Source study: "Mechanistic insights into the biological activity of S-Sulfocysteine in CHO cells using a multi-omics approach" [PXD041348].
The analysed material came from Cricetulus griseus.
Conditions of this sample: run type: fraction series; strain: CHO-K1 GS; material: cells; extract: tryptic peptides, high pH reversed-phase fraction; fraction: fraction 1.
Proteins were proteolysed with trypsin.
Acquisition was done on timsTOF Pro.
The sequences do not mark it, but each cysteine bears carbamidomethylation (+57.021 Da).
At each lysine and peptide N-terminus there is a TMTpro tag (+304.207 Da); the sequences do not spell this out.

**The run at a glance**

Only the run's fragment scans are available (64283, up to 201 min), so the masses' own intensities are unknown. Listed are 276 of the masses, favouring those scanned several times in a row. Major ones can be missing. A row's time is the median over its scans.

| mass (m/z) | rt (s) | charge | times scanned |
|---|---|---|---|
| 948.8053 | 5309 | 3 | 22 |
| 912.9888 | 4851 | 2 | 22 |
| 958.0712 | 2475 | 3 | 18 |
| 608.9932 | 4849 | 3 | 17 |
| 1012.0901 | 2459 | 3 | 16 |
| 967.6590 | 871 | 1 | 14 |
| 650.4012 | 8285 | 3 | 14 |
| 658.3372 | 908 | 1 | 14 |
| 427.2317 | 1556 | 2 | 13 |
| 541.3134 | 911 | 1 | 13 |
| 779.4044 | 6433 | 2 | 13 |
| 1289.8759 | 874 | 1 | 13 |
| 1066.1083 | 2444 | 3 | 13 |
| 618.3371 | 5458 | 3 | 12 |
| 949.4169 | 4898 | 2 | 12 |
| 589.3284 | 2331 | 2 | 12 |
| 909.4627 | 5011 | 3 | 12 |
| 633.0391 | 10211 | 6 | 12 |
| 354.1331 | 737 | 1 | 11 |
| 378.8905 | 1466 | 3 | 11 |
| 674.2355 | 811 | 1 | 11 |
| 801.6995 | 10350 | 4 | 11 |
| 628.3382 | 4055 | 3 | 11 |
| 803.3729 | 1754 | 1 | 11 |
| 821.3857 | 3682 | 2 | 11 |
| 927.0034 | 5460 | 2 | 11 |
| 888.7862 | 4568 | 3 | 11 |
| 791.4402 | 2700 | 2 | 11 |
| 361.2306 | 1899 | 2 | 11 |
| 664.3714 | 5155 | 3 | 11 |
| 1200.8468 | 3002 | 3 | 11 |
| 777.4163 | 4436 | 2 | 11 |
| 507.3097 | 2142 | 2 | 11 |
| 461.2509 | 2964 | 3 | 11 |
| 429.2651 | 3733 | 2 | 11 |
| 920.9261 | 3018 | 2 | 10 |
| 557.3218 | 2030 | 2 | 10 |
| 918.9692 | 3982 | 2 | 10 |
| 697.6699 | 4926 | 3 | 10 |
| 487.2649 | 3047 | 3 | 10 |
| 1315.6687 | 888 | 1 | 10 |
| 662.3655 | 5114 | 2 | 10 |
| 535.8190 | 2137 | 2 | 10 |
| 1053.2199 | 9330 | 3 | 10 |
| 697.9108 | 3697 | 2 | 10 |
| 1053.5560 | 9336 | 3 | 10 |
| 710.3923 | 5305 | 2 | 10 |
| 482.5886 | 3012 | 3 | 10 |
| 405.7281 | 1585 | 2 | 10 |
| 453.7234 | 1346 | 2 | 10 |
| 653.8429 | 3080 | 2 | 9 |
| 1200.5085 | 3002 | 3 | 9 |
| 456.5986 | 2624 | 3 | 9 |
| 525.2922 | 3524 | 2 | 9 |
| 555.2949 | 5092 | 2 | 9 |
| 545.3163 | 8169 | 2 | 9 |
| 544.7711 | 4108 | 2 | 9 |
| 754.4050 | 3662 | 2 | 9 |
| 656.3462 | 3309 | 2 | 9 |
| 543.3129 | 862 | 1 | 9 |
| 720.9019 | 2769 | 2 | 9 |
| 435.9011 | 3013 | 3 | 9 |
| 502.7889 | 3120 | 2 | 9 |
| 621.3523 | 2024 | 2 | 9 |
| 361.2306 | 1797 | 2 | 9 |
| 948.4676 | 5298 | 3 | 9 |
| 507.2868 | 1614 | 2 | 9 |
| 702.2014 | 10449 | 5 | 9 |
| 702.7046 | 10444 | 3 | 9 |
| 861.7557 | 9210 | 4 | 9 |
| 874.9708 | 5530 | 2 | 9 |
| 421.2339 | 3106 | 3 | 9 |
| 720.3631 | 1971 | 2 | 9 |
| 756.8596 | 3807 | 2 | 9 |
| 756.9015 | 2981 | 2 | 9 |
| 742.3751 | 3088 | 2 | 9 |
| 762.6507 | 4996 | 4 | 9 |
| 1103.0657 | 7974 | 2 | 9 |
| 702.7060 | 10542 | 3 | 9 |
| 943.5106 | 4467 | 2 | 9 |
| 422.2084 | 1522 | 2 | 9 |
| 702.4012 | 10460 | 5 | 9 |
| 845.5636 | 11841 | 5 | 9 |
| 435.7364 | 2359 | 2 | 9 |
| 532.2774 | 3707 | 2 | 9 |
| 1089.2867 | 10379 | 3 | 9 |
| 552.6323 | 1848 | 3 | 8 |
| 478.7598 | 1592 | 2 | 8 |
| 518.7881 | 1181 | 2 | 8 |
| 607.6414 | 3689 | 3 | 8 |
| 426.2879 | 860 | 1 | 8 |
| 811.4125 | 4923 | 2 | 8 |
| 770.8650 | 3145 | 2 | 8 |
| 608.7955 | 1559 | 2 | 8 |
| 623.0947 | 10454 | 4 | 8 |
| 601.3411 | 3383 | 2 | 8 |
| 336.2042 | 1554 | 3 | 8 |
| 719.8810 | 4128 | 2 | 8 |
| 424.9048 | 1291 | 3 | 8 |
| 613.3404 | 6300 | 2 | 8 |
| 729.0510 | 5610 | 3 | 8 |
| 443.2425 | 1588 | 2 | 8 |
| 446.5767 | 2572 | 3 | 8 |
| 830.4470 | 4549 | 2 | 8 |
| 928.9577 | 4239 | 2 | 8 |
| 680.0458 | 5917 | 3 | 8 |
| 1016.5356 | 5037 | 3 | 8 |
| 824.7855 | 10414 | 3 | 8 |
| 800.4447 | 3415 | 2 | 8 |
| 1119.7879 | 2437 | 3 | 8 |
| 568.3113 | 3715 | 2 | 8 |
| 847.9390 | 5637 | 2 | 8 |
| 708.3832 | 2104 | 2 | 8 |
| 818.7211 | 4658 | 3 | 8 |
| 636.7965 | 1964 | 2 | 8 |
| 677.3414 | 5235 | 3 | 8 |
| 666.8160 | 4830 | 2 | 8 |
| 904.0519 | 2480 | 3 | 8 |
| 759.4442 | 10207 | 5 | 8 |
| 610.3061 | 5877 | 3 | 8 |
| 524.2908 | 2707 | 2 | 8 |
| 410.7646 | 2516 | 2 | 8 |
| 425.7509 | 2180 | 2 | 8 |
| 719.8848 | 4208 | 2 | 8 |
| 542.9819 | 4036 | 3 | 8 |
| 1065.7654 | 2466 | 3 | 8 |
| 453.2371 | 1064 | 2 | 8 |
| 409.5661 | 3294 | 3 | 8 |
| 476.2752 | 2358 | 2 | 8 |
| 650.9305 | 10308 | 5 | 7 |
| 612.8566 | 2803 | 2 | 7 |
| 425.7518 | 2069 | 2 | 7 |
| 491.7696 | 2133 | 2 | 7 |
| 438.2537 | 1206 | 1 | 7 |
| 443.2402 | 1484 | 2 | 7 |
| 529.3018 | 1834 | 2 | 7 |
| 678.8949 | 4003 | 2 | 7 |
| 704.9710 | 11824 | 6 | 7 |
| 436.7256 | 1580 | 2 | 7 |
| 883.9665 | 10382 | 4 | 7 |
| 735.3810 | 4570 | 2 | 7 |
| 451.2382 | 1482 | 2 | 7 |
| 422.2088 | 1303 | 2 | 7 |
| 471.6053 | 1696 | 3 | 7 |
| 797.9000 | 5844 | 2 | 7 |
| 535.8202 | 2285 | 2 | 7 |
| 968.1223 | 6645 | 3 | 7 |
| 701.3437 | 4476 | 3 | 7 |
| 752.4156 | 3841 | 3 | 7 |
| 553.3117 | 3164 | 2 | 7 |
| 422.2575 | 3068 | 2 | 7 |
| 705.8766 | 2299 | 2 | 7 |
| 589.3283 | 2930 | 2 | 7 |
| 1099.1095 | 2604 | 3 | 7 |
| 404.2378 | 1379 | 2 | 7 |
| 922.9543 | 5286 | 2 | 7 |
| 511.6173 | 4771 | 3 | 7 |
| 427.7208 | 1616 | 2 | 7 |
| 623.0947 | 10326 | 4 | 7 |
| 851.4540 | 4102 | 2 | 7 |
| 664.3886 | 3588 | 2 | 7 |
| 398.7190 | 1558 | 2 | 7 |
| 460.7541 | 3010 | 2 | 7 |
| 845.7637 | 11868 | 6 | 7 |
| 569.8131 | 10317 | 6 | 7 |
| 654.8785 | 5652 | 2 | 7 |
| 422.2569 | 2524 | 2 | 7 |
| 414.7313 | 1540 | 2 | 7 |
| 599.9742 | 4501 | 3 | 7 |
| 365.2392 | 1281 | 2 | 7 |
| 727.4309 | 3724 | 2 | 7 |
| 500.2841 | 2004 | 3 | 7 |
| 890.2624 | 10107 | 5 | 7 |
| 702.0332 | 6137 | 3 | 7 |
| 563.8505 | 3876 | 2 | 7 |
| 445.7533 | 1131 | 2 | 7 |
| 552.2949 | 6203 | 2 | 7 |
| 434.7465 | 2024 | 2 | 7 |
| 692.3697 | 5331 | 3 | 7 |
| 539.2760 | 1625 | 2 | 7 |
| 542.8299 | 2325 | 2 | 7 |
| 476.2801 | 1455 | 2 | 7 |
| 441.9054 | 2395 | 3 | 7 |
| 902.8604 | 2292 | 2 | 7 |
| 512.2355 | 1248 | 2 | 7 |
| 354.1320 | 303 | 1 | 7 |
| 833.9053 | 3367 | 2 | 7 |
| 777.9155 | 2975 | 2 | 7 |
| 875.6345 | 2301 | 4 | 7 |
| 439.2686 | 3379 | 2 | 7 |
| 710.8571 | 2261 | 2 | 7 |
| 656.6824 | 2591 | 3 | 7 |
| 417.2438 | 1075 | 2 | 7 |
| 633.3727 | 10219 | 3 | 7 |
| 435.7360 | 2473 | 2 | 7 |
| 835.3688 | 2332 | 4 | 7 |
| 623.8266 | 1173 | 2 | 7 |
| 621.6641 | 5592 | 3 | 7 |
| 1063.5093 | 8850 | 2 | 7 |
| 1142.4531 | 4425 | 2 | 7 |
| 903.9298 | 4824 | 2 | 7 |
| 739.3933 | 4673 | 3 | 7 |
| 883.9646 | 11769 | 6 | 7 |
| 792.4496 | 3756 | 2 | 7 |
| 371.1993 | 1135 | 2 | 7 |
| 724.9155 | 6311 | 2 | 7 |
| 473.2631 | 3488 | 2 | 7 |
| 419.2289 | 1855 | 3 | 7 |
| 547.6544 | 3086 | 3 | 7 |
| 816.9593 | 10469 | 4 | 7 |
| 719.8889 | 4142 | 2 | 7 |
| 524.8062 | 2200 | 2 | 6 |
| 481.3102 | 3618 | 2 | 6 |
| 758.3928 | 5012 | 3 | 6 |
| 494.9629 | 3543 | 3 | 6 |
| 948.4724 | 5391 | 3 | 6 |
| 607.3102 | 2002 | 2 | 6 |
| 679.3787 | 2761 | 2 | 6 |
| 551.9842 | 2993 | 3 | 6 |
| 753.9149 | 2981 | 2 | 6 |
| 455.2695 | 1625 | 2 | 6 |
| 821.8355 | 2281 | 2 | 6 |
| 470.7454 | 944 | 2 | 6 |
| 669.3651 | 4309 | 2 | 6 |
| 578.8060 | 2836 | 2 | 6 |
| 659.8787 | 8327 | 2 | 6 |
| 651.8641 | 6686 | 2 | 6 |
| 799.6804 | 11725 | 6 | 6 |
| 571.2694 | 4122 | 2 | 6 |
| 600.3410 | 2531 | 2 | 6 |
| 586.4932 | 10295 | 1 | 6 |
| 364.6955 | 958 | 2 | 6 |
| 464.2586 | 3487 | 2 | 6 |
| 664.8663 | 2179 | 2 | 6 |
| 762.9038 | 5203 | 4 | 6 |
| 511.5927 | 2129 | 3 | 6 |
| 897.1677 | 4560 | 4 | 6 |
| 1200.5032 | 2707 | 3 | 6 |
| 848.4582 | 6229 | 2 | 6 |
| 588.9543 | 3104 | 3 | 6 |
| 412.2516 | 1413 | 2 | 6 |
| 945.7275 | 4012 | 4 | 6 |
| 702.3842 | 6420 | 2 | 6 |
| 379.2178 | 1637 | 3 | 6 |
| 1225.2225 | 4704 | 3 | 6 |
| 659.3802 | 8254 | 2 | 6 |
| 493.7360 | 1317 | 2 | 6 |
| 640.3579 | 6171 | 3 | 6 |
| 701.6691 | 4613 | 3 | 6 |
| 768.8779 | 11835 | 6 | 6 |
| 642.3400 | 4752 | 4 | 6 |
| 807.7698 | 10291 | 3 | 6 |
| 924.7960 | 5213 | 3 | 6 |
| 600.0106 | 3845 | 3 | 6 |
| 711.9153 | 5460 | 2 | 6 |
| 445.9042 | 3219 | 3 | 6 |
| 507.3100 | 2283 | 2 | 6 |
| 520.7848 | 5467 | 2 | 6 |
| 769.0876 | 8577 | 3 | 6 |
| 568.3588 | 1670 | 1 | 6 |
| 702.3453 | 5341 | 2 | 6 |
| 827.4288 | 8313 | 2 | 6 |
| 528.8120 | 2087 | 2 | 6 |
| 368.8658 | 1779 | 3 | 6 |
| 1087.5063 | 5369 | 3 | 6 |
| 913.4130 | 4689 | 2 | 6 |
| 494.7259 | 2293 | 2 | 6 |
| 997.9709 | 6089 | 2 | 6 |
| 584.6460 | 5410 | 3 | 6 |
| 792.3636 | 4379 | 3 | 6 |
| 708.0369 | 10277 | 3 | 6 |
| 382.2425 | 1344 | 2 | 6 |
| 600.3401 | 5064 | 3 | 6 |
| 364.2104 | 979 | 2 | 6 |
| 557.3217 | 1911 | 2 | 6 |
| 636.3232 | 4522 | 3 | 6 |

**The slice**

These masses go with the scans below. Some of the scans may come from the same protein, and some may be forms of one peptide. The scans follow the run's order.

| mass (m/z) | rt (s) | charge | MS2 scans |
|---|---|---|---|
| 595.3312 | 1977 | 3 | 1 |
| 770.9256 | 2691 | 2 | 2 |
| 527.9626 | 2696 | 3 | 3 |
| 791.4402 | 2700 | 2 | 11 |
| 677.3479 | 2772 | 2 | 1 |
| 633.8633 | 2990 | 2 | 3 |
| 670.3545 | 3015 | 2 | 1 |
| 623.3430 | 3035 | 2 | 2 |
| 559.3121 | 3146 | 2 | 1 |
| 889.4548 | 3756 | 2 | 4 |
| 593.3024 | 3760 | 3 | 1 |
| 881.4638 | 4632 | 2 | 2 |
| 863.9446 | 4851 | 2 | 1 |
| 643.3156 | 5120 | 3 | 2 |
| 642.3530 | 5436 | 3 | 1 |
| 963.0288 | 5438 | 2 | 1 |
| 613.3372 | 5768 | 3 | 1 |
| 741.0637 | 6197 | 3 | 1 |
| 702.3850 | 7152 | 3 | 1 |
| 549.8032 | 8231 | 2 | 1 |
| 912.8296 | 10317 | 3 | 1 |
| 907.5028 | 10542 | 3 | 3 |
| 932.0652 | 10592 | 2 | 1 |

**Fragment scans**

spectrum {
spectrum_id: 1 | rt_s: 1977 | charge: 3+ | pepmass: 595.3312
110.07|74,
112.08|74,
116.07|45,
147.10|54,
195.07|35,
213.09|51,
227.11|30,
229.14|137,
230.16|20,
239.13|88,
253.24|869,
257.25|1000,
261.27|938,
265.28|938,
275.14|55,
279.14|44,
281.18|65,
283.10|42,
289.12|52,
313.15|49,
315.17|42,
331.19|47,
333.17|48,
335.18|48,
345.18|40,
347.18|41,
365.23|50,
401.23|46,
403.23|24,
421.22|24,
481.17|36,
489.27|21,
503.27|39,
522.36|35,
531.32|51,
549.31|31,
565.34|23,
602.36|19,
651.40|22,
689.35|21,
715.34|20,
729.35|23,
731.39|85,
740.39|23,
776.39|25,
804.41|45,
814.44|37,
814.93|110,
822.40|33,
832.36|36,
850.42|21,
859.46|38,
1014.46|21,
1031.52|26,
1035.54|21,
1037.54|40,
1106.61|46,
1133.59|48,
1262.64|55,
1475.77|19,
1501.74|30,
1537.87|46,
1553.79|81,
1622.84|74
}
Peak annotations:
503.27: b6++
522.36: y2
531.32: b2-NH3
602.36: b3-NH3
651.40: y3
859.46: b5-NH3
1133.59: b7
1262.64: b8
Likeliest peptide: SRAEQEQEAK
Estimated confidence: fairly confident, 90%

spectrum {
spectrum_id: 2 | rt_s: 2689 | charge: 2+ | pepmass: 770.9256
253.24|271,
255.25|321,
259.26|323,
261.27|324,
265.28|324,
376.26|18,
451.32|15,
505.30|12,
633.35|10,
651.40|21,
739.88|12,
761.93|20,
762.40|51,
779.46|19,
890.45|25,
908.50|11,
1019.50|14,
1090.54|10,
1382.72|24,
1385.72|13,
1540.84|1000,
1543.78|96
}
Against scan 1, this peptide measures about 243.14 Da lighter. Shared peaks include scan 1's y3. Shifted by that mass: that scan's b7 to 890.45 (b5 here), b8 to 1019.50 (b6 here).
Peak annotations:
376.26: b1
451.32: y1
505.30: b2
633.35: b3
651.40: y3
761.93: parent-H2O++
762.40: b4
779.46: y4
890.45: b5
908.50: y5
1019.50: b6
1090.54: b7
1540.84: parent
Likeliest peptide: AEQEQEAK
Estimated confidence: fairly confident, 90%

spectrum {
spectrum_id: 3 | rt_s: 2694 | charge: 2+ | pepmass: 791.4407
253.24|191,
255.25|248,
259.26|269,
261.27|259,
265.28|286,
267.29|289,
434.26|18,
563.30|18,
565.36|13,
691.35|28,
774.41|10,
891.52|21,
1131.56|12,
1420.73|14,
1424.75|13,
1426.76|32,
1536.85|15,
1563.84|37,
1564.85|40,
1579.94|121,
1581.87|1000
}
Peak annotations:
434.26: b1
563.30: b2
565.36: y2
691.35: b3
891.52: y5
1131.56: b7
1581.87: parent
Likeliest peptide: EEQTPQNK
Estimated confidence: fairly confident, 90%

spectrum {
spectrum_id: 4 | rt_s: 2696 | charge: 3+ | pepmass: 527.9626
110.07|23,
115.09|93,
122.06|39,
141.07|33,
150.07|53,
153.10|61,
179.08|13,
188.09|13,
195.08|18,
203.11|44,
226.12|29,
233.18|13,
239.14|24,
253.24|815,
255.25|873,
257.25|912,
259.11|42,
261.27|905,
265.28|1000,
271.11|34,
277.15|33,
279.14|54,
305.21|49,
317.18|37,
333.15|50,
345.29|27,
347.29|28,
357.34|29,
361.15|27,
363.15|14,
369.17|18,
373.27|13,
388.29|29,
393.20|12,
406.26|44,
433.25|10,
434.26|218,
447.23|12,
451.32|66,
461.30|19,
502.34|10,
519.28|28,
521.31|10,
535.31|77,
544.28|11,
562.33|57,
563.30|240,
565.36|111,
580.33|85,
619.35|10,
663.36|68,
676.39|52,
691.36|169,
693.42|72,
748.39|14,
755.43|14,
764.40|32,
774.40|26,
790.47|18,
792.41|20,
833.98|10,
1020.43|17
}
Same neutral mass as scan 3, at another charge and at about the same time. Shared peaks include that scan's b1, b2, b3 and y2.
Peak annotations:
305.21: cleaved tag
406.26: a1
434.26: b1
451.32: y1
535.31: a2
563.30: b2
565.36: y2
663.36: a3
676.39: y3-NH3
691.36: b3
693.42: y3
764.40: a4
774.40: b4-H2O
790.47: y4
792.41: b4
Likeliest peptide: EEQTPQNK
Estimated confidence: confident, 99%

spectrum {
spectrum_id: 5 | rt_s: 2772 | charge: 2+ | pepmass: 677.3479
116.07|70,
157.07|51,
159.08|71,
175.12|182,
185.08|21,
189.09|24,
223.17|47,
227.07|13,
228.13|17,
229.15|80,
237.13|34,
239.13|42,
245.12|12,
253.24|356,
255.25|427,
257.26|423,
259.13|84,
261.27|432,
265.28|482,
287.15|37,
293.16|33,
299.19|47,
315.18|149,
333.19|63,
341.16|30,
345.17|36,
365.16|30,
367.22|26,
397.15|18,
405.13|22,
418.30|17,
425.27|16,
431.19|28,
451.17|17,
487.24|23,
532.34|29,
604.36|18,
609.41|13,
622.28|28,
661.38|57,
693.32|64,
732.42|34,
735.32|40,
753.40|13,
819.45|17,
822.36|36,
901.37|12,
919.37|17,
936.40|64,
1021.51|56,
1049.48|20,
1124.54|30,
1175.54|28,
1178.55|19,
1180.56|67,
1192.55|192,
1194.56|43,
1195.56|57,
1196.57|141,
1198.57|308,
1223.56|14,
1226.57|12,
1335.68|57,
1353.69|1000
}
Peak annotations:
175.12: y1
245.12: y2-NH3
315.18: y3-H2O
333.19: y3
418.30: b1
431.19: y4-NH3
532.34: b2
622.28: y6
661.38: b3
693.32: y7
732.42: b4
819.45: b5
822.36: y8
919.37: y9-NH3
936.40: y9
1021.51: b7
1353.69: parent
Likeliest peptide: LNEASSDASR
Estimated confidence: fairly confident, 90%

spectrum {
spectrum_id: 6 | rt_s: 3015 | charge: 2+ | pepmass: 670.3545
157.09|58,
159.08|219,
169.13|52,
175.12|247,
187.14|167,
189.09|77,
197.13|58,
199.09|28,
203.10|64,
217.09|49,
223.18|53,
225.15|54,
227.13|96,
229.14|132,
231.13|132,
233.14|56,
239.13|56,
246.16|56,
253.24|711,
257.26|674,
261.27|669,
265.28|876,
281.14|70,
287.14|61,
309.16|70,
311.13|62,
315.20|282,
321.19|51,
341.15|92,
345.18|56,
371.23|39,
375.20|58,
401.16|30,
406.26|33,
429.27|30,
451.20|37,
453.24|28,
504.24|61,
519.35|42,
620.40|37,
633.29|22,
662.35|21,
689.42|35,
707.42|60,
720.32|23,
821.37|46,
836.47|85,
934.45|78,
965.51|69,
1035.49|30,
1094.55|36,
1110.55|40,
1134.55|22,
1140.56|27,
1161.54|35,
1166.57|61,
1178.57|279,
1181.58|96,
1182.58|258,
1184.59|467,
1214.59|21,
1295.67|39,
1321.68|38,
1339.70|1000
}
Peak annotations:
175.12: y1
246.16: y2
375.20: y3
406.26: b1
504.24: y4
519.35: b2
620.40: b3
633.29: y5
689.42: b4-H2O
707.42: b4
720.32: y6
821.37: y7
836.47: b5
934.45: y8
965.51: b6
1094.55: b7
1339.70: parent
Likeliest peptide: TLTSEEEAR
Estimated confidence: fairly confident, 90%

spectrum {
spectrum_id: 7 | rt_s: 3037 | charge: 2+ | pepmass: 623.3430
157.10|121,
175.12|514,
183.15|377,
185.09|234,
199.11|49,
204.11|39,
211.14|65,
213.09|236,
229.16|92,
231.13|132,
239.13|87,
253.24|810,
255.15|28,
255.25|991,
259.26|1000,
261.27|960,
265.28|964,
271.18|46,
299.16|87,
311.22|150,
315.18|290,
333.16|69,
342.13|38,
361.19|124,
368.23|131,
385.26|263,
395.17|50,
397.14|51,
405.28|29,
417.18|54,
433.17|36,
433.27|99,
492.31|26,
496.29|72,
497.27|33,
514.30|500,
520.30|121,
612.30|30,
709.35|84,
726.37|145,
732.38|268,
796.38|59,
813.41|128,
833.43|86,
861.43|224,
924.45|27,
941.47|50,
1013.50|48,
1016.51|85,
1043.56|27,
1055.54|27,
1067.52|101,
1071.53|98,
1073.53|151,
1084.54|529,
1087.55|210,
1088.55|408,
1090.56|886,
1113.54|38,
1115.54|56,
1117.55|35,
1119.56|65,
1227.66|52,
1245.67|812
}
Peak annotations:
175.12: y1
271.18: y2-NH3
342.13: int PDE
368.23: y3-NH3
385.26: y3
405.28: a1
433.27: b1
492.31: a2
496.29: y4-H2O
497.27: y4-NH3
514.30: y4
520.30: b2
612.30: y5-NH3
709.35: y6-NH3
726.37: y6
732.38: b4
796.38: y7-NH3
813.41: y7
833.43: a5
861.43: b5
1245.67: parent
Likeliest peptide: QSPDEPLR
Estimated confidence: confident, 99%

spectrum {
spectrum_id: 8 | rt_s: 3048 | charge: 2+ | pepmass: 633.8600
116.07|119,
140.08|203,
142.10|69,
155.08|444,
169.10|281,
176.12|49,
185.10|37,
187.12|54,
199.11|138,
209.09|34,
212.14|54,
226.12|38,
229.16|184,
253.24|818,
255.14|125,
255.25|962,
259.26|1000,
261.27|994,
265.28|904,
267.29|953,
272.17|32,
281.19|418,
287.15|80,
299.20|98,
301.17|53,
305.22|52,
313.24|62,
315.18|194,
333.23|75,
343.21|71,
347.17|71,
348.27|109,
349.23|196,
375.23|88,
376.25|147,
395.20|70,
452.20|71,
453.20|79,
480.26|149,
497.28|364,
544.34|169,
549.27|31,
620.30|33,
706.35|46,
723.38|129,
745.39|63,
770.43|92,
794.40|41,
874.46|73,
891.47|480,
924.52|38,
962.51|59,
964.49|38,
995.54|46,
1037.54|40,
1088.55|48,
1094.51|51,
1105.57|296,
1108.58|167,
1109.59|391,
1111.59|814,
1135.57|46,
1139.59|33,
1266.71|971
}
Peak annotations:
255.14: y2-NH3
272.17: y2
343.21: y3
376.25: b1
480.26: y5-NH3
497.28: y5
544.34: b3
706.35: y7-NH3
723.38: y7
770.43: b5
794.40: y8
891.47: y9
924.52: b7
995.54: b8
1266.71: parent
Likeliest peptide: APAPEPGAPR
Estimated confidence: fairly confident, 90%

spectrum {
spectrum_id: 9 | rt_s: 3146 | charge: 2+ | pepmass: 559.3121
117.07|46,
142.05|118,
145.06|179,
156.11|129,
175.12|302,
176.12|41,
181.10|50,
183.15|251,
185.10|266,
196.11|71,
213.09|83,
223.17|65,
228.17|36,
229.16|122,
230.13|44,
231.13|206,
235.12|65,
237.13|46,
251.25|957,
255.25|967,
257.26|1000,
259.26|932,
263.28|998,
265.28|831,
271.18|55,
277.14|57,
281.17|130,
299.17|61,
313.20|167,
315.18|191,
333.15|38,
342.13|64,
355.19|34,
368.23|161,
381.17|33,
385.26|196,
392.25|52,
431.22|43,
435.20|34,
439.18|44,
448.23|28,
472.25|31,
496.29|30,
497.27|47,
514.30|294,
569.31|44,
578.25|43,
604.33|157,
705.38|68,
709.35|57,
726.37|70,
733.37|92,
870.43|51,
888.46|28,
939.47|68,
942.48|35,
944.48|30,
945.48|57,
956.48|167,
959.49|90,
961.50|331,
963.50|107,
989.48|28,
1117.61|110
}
Peak annotations: none made
Likeliest peptide: none found

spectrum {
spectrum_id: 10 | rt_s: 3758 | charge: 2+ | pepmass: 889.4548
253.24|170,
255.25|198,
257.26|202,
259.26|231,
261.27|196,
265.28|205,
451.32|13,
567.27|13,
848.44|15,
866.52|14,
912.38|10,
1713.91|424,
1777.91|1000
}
Peak annotations:
451.32: y1
567.27: b2
866.52: y6
912.38: b5
1777.91: parent
Likeliest peptide: M(ox)DETDASSAVK
Estimated confidence: fairly confident, 90%

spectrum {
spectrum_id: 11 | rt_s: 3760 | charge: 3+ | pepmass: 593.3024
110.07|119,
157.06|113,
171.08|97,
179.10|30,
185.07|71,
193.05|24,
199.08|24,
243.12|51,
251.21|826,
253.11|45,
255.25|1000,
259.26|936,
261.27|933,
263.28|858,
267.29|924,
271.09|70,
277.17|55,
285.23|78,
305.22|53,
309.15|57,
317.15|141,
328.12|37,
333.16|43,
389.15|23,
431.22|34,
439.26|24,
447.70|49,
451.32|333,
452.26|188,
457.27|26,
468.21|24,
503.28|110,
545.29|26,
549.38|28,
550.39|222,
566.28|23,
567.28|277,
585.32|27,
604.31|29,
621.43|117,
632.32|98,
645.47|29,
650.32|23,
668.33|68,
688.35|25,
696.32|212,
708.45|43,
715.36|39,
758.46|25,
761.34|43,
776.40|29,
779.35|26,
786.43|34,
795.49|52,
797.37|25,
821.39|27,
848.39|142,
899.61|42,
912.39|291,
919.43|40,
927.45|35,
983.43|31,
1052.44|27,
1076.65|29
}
The same neutral mass as scan 10, in a different charge state and at about the same time. Recurring here: that scan's b2, b5 and y1.
Peak annotations:
305.22: cleaved tag
451.32: y1
503.28: b2-CH4SO
550.39: y2
567.28: b2
621.43: y3
632.32: b3-CH4SO
668.33: a3
696.32: b3
708.45: y4
779.35: b4-H2O
795.49: y5
797.37: b4
848.39: b5-CH4SO
912.39: b5
919.43: b6-CH4SO
983.43: b6
1052.44: b7-H2O
Likeliest peptide: M(ox)DETDASSAVK
Estimated confidence: fairly confident, 90%

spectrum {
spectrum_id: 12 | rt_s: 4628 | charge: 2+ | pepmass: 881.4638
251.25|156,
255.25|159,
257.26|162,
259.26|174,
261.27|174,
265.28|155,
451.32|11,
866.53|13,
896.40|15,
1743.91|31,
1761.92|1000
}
Against scan 10, the neutral mass is about 15.98 Da lighter. Shared peaks include that scan's y1 and y6. Moved by the same mass: scan 10's b5 to 896.40.
Peak annotations:
451.32: y1
866.53: y6
896.40: b5
1761.92: parent
Likeliest peptide: MDETDASSAVK
Estimated confidence: tentative, 60%

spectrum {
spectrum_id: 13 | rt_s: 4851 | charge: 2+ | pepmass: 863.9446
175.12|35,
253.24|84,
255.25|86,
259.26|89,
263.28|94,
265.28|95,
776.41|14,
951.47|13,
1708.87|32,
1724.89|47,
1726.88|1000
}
Peak annotations:
175.12: y1
776.41: b4
951.47: y9
1726.88: parent
Likeliest peptide: ELNDSVTLSSSDR
Estimated confidence: tentative, 60%

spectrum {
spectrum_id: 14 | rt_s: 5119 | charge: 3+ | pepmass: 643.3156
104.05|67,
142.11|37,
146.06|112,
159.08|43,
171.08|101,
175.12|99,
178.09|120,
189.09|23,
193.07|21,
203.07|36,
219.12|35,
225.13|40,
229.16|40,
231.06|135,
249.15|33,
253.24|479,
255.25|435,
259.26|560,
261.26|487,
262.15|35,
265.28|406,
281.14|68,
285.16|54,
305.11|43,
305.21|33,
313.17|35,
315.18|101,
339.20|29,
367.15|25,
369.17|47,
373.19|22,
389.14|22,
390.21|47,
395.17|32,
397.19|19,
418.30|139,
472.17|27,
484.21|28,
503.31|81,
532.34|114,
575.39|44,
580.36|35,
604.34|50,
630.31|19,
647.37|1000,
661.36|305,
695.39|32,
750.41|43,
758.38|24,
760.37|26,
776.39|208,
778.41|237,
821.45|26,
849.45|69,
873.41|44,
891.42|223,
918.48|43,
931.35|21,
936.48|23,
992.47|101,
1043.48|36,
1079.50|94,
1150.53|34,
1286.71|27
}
Peak annotations:
104.05: immonium M
171.08: int ST-H2O
175.12: y1
189.09: int ST
231.06: int DD
262.15: y2
305.21: cleaved tag
390.21: y3
418.30: b1
532.34: b2
604.34: y5
647.37: b3
661.36: y6
750.41: a4
758.38: y7-H2O
776.39: y7
778.41: b4
821.45: a5
849.45: b5
873.41: y8-H2O
891.42: y8
918.48: b6-H2O
936.48: b6
992.47: y9
1079.50: y10
1150.53: y11
Likeliest peptide: LNDMASTDDGTLQSR
Estimated confidence: confident, 99%

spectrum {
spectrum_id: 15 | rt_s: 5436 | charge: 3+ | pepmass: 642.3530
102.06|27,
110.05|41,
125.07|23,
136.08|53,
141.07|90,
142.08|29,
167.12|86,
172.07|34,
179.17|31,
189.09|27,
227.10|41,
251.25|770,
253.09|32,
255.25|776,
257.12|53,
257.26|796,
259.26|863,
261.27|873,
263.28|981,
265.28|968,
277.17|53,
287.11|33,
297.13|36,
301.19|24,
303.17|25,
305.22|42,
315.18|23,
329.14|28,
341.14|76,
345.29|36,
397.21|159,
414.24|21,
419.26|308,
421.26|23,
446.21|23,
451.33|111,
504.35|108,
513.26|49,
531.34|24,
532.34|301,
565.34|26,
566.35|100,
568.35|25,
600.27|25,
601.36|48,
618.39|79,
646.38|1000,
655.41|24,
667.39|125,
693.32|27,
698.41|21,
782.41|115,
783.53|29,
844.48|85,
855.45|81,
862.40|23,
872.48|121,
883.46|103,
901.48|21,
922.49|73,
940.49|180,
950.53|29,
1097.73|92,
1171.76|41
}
Peak annotations:
102.06: immonium E
397.21: int PELG
419.26: b1
451.33: y1
504.35: a2
532.34: b2
566.35: y2
618.39: a3
646.38: b3
667.39: y3
782.41: y4
844.48: a5
855.45: b5-NH3
872.48: b5
883.46: y5
922.49: y6-H2O
940.49: y6
Likeliest peptide: NLNPELGTDTDK
Estimated confidence: confident, 99%

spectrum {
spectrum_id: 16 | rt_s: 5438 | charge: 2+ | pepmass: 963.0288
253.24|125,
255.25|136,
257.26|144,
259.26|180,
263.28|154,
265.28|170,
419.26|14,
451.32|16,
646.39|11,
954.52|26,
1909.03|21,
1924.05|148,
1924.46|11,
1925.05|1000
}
Same neutral mass as scan 15, at another charge and at about the same time. The peaks in common include scan 15's b1, b3 and y1.
Peak annotations:
419.26: b1
451.32: y1
646.39: b3
954.52: parent-NH3++
1925.05: parent
Likeliest peptide: NLNPELGTDTDK
Estimated confidence: fairly confident, 90%

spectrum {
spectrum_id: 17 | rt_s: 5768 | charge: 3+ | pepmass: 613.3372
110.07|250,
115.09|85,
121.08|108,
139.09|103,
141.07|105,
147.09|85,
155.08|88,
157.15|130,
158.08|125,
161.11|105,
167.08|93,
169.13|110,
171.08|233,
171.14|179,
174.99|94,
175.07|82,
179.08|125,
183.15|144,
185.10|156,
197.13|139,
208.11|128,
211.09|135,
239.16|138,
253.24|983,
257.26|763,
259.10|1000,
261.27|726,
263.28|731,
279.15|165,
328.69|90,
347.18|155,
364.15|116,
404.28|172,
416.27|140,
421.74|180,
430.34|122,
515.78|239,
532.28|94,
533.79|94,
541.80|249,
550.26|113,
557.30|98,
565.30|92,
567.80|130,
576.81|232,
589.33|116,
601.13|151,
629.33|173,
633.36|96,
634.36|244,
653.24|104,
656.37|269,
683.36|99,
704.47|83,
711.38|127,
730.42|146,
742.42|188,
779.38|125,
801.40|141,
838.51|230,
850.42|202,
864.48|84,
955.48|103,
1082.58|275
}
Peak annotations: none made
Likeliest peptide: not identified

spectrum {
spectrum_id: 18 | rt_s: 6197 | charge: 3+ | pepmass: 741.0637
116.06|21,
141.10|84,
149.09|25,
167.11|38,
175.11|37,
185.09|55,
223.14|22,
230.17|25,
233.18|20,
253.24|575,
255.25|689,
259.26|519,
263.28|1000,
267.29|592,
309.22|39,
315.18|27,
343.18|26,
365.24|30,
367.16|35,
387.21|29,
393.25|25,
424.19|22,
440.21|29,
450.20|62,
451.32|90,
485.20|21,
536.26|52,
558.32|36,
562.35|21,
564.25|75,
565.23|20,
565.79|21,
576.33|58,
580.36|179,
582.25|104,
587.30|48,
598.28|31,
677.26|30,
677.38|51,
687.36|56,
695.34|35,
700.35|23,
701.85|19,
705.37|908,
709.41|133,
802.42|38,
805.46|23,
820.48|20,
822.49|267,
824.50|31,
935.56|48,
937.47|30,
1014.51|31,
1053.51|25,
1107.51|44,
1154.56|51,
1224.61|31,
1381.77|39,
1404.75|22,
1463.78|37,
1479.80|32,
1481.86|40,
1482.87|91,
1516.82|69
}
Peak annotations:
367.16: int PPDG
451.32: y1
558.32: b3-H2O
562.35: y2-H2O
576.33: b3
580.36: y2
582.25: int PPDGTN
598.28: int PDGTNI
677.38: a4
687.36: b4-H2O
705.37: b4
709.41: y3
802.42: b5
805.46: y4-NH3
822.49: y4
935.56: y5
1014.51: b7
1053.51: b8-H2O
1154.56: b9-H2O
1516.82: y11
Likeliest peptide: SPSEPPDGTNILEEK
Estimated confidence: confident, 99%

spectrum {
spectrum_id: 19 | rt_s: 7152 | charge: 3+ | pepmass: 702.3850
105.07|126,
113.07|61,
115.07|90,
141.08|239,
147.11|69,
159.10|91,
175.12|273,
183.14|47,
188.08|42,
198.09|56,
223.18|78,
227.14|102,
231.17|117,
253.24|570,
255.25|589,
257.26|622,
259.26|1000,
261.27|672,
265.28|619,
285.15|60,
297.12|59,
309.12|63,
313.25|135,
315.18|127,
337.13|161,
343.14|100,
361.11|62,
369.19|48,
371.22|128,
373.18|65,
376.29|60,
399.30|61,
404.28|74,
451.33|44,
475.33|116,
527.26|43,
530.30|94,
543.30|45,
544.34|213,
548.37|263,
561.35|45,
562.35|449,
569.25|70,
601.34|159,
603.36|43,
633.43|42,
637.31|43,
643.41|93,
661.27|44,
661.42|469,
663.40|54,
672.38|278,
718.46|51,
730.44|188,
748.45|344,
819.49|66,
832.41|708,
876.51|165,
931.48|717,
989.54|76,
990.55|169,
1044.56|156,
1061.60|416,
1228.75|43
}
Peak annotations:
175.12: y1
376.29: a1
404.28: b1
475.33: b2
530.30: y5
544.34: b3-H2O
562.35: b3
601.34: y6
633.43: a4
643.41: b4-H2O
661.42: b4
672.38: y7
730.44: b5-H2O
748.45: b5
832.41: y8
876.51: b6
931.48: y9
990.55: b7
1044.56: y10
1061.60: b8
Likeliest peptide: VASVSQNAIVCAAGNIAR
Estimated confidence: confident, 99%

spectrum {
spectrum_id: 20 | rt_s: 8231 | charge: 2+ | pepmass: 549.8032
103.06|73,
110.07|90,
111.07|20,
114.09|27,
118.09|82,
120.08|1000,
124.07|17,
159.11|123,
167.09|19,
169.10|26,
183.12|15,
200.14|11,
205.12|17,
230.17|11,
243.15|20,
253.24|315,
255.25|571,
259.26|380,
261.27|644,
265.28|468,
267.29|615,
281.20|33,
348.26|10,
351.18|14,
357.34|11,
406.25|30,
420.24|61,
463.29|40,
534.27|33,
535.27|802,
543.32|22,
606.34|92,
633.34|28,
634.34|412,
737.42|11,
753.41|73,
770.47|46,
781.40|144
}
Peak annotations:
118.09: y1
120.08: immonium F
205.12: y2
420.24: b1
535.27: b2
606.34: a3
634.34: b3
753.41: a4
781.40: b4
Likeliest peptide: DDVFLSV
Estimated confidence: confident, 98%

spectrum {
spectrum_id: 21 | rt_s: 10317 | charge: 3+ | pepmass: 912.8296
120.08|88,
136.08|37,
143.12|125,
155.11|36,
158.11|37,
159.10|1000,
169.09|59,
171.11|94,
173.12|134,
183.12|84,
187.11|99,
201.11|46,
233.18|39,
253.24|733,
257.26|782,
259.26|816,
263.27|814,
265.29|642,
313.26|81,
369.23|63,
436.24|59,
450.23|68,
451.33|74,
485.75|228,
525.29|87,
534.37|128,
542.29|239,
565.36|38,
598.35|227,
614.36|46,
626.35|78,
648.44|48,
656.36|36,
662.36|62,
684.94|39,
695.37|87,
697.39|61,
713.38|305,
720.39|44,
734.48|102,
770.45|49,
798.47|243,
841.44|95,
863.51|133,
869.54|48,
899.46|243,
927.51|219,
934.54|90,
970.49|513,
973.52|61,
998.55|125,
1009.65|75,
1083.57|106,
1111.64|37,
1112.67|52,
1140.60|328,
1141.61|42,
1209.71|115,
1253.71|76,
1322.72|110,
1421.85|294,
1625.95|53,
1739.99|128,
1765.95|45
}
Peak annotations:
136.08: immonium Y
451.33: y1
525.29: b2
598.35: y2
626.35: b3
695.37: b4-H2O
713.38: b4
734.48: y4-CH4SO
798.47: y4
863.51: y5-CH4SO
899.46: b5
927.51: y5
970.49: b6
998.55: y6
1083.57: b7
1111.64: y7
1140.60: b8
1322.72: b10-H2O
Likeliest peptide: GYTSWAIGLSVADLAESIM(ox)K
Estimated confidence: confident, 99%

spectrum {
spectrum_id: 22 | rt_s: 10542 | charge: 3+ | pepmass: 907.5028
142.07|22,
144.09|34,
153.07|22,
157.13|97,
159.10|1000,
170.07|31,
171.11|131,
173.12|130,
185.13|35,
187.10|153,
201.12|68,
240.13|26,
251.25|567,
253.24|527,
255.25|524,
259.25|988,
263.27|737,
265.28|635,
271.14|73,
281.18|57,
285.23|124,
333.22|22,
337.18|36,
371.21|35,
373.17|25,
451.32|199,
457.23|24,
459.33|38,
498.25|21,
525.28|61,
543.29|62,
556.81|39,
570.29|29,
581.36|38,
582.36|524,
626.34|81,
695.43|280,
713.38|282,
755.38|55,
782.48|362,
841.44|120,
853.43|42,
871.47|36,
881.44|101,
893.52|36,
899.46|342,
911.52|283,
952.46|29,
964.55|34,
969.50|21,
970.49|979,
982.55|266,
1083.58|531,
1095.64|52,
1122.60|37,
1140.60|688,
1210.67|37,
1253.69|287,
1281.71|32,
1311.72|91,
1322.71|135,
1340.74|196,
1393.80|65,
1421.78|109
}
Compared with scan 21, this peptide measures about 15.98 Da lighter. Shared peaks include scan 21's b3, b4, b5, b6, b7, b8 and y1. Shifted by that mass: scan 21's y2 to 582.36, y4 to 782.48, y5 to 911.52, y6 to 982.55, y7 to 1095.64.
Peak annotations:
157.13: int AI-CO
185.13: int AI
371.21: int WAI
373.17: int SVAD
451.32: y1
582.36: y2
626.34: b3
713.38: b4
782.48: y4
871.47: a5
881.44: b5-H2O
899.46: b5
911.52: y5
964.55: y6-H2O
970.49: b6
982.55: y6
1083.58: b7
1095.64: y7
1140.60: b8
1210.67: y8
1253.69: b9
1281.71: y9
1322.71: b10-H2O
1421.78: b11-H2O
Likeliest peptide: GYTSWAIGLSVADLAESIMK
Estimated confidence: confident, 99%

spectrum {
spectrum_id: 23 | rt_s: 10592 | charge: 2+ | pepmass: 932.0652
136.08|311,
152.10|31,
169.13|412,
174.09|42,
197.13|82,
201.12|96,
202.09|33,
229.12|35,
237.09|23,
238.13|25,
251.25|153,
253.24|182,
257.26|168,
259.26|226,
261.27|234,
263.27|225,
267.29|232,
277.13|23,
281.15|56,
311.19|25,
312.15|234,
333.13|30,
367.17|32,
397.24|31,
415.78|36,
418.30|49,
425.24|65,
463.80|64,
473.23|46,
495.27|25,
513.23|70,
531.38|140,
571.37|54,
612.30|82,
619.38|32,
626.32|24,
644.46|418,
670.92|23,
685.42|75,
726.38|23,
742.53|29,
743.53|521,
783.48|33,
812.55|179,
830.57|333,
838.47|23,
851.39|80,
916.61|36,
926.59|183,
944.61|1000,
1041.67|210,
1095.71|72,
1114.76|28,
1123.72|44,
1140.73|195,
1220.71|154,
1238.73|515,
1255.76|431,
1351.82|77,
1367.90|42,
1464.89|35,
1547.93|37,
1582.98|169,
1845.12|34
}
Peak annotations:
136.08: immonium Y
197.13: int PV
201.12: int DI-CO
229.12: int DI
281.15: y2
312.15: int PVD
418.30: b1
425.24: int PVDI
531.38: b2
644.46: b3
743.53: b4
812.55: b5-H2O
830.57: b5
916.61: a6
926.59: b6-H2O
944.61: b6
1041.67: b7
1123.72: b8-NH3
1140.73: b8
1238.73: b9-NH3
1255.76: b9
1351.82: b10-NH3
1464.89: b11-NH3
1582.98: b12
Likeliest peptide: LLIVSNPVDILTYV
Estimated confidence: fairly confident, 85%
Competing matches: ILIVSNPVDILTYV, doubtful, 10%
I/L variants: identical fragment masses.

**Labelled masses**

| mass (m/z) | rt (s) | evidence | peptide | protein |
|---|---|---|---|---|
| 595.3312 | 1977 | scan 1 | SRAEQEQEAK | Ranbp3 |
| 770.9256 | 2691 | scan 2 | AEQEQEAK | Ranbp3 |
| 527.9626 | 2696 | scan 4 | EEQTPQNK | L-lactate dehydrogenase (G3I255) |
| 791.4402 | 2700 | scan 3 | EEQTPQNK | L-lactate dehydrogenase (G3I255) |
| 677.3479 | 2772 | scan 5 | LNEASSDASR | Ranbp3 |
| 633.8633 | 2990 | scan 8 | APAPEPGAPR | Ranbp3 |
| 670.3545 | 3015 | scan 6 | TLTSEEEAR | L-lactate dehydrogenase (G3I255) |
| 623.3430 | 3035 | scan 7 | QSPDEPLR | Tardbp |
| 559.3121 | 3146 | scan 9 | unknown | - |
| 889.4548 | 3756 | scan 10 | M(ox)DETDASSAVK | Tardbp |
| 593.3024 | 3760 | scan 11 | M(ox)DETDASSAVK | Tardbp |
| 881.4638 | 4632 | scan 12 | MDETDASSAVK (uncertain) | Tardbp, if the peptide is right |
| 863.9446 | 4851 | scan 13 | ELNDSVTLSSSDR (uncertain) | Nup155, if the peptide is right |
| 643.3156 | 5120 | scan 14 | LNDMASTDDGTLQSR | Ranbp3 |
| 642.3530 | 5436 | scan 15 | NLNPELGTDTDK | L-lactate dehydrogenase (G3I255) |
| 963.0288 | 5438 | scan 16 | NLNPELGTDTDK | L-lactate dehydrogenase (G3I255) |
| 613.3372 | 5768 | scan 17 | unknown | - |
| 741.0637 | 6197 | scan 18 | SPSEPPDGTNILEEK | Ranbp3 |
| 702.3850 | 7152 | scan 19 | VASVSQNAIVCAAGNIAR | Nup155 |
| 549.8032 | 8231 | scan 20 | DDVFLSV | L-lactate dehydrogenase (G3I255) |
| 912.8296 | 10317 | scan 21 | GYTSWAIGLSVADLAESIM(ox)K | L-lactate dehydrogenase (G3I255) |
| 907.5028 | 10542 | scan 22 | GYTSWAIGLSVADLAESIMK | L-lactate dehydrogenase (G3I255) |
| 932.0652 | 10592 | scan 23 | LLIVSNPVDILTYV | L-lactate dehydrogenase (G3I255) |

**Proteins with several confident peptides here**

- Scans 1, 2, 5, 8, 14 and 18: 6 peptides of Ran-binding protein 3 (Ranbp3, A0A8C2MWX0). These scans cover residues 213-227, 328-337, 419-433 and 504-523 of its 558 residues.
- Scans 3, 4, 6, 15, 16, 20, 21, 22 and 23: 6 peptides of L-lactate dehydrogenase (I79_017480, G3I255). These scans cover residues 44-51, 162-175, 263-274, 296-315, 335-341 and 357-365 of its 382 residues.
- Scans 7, 10 and 11: 2 peptides of TAR DNA-binding protein 43 (Tardbp, A0A8C2LUF5). These scans cover residues 85-95 and 182-189 of its 414 residues. Scan 12 may belong here too.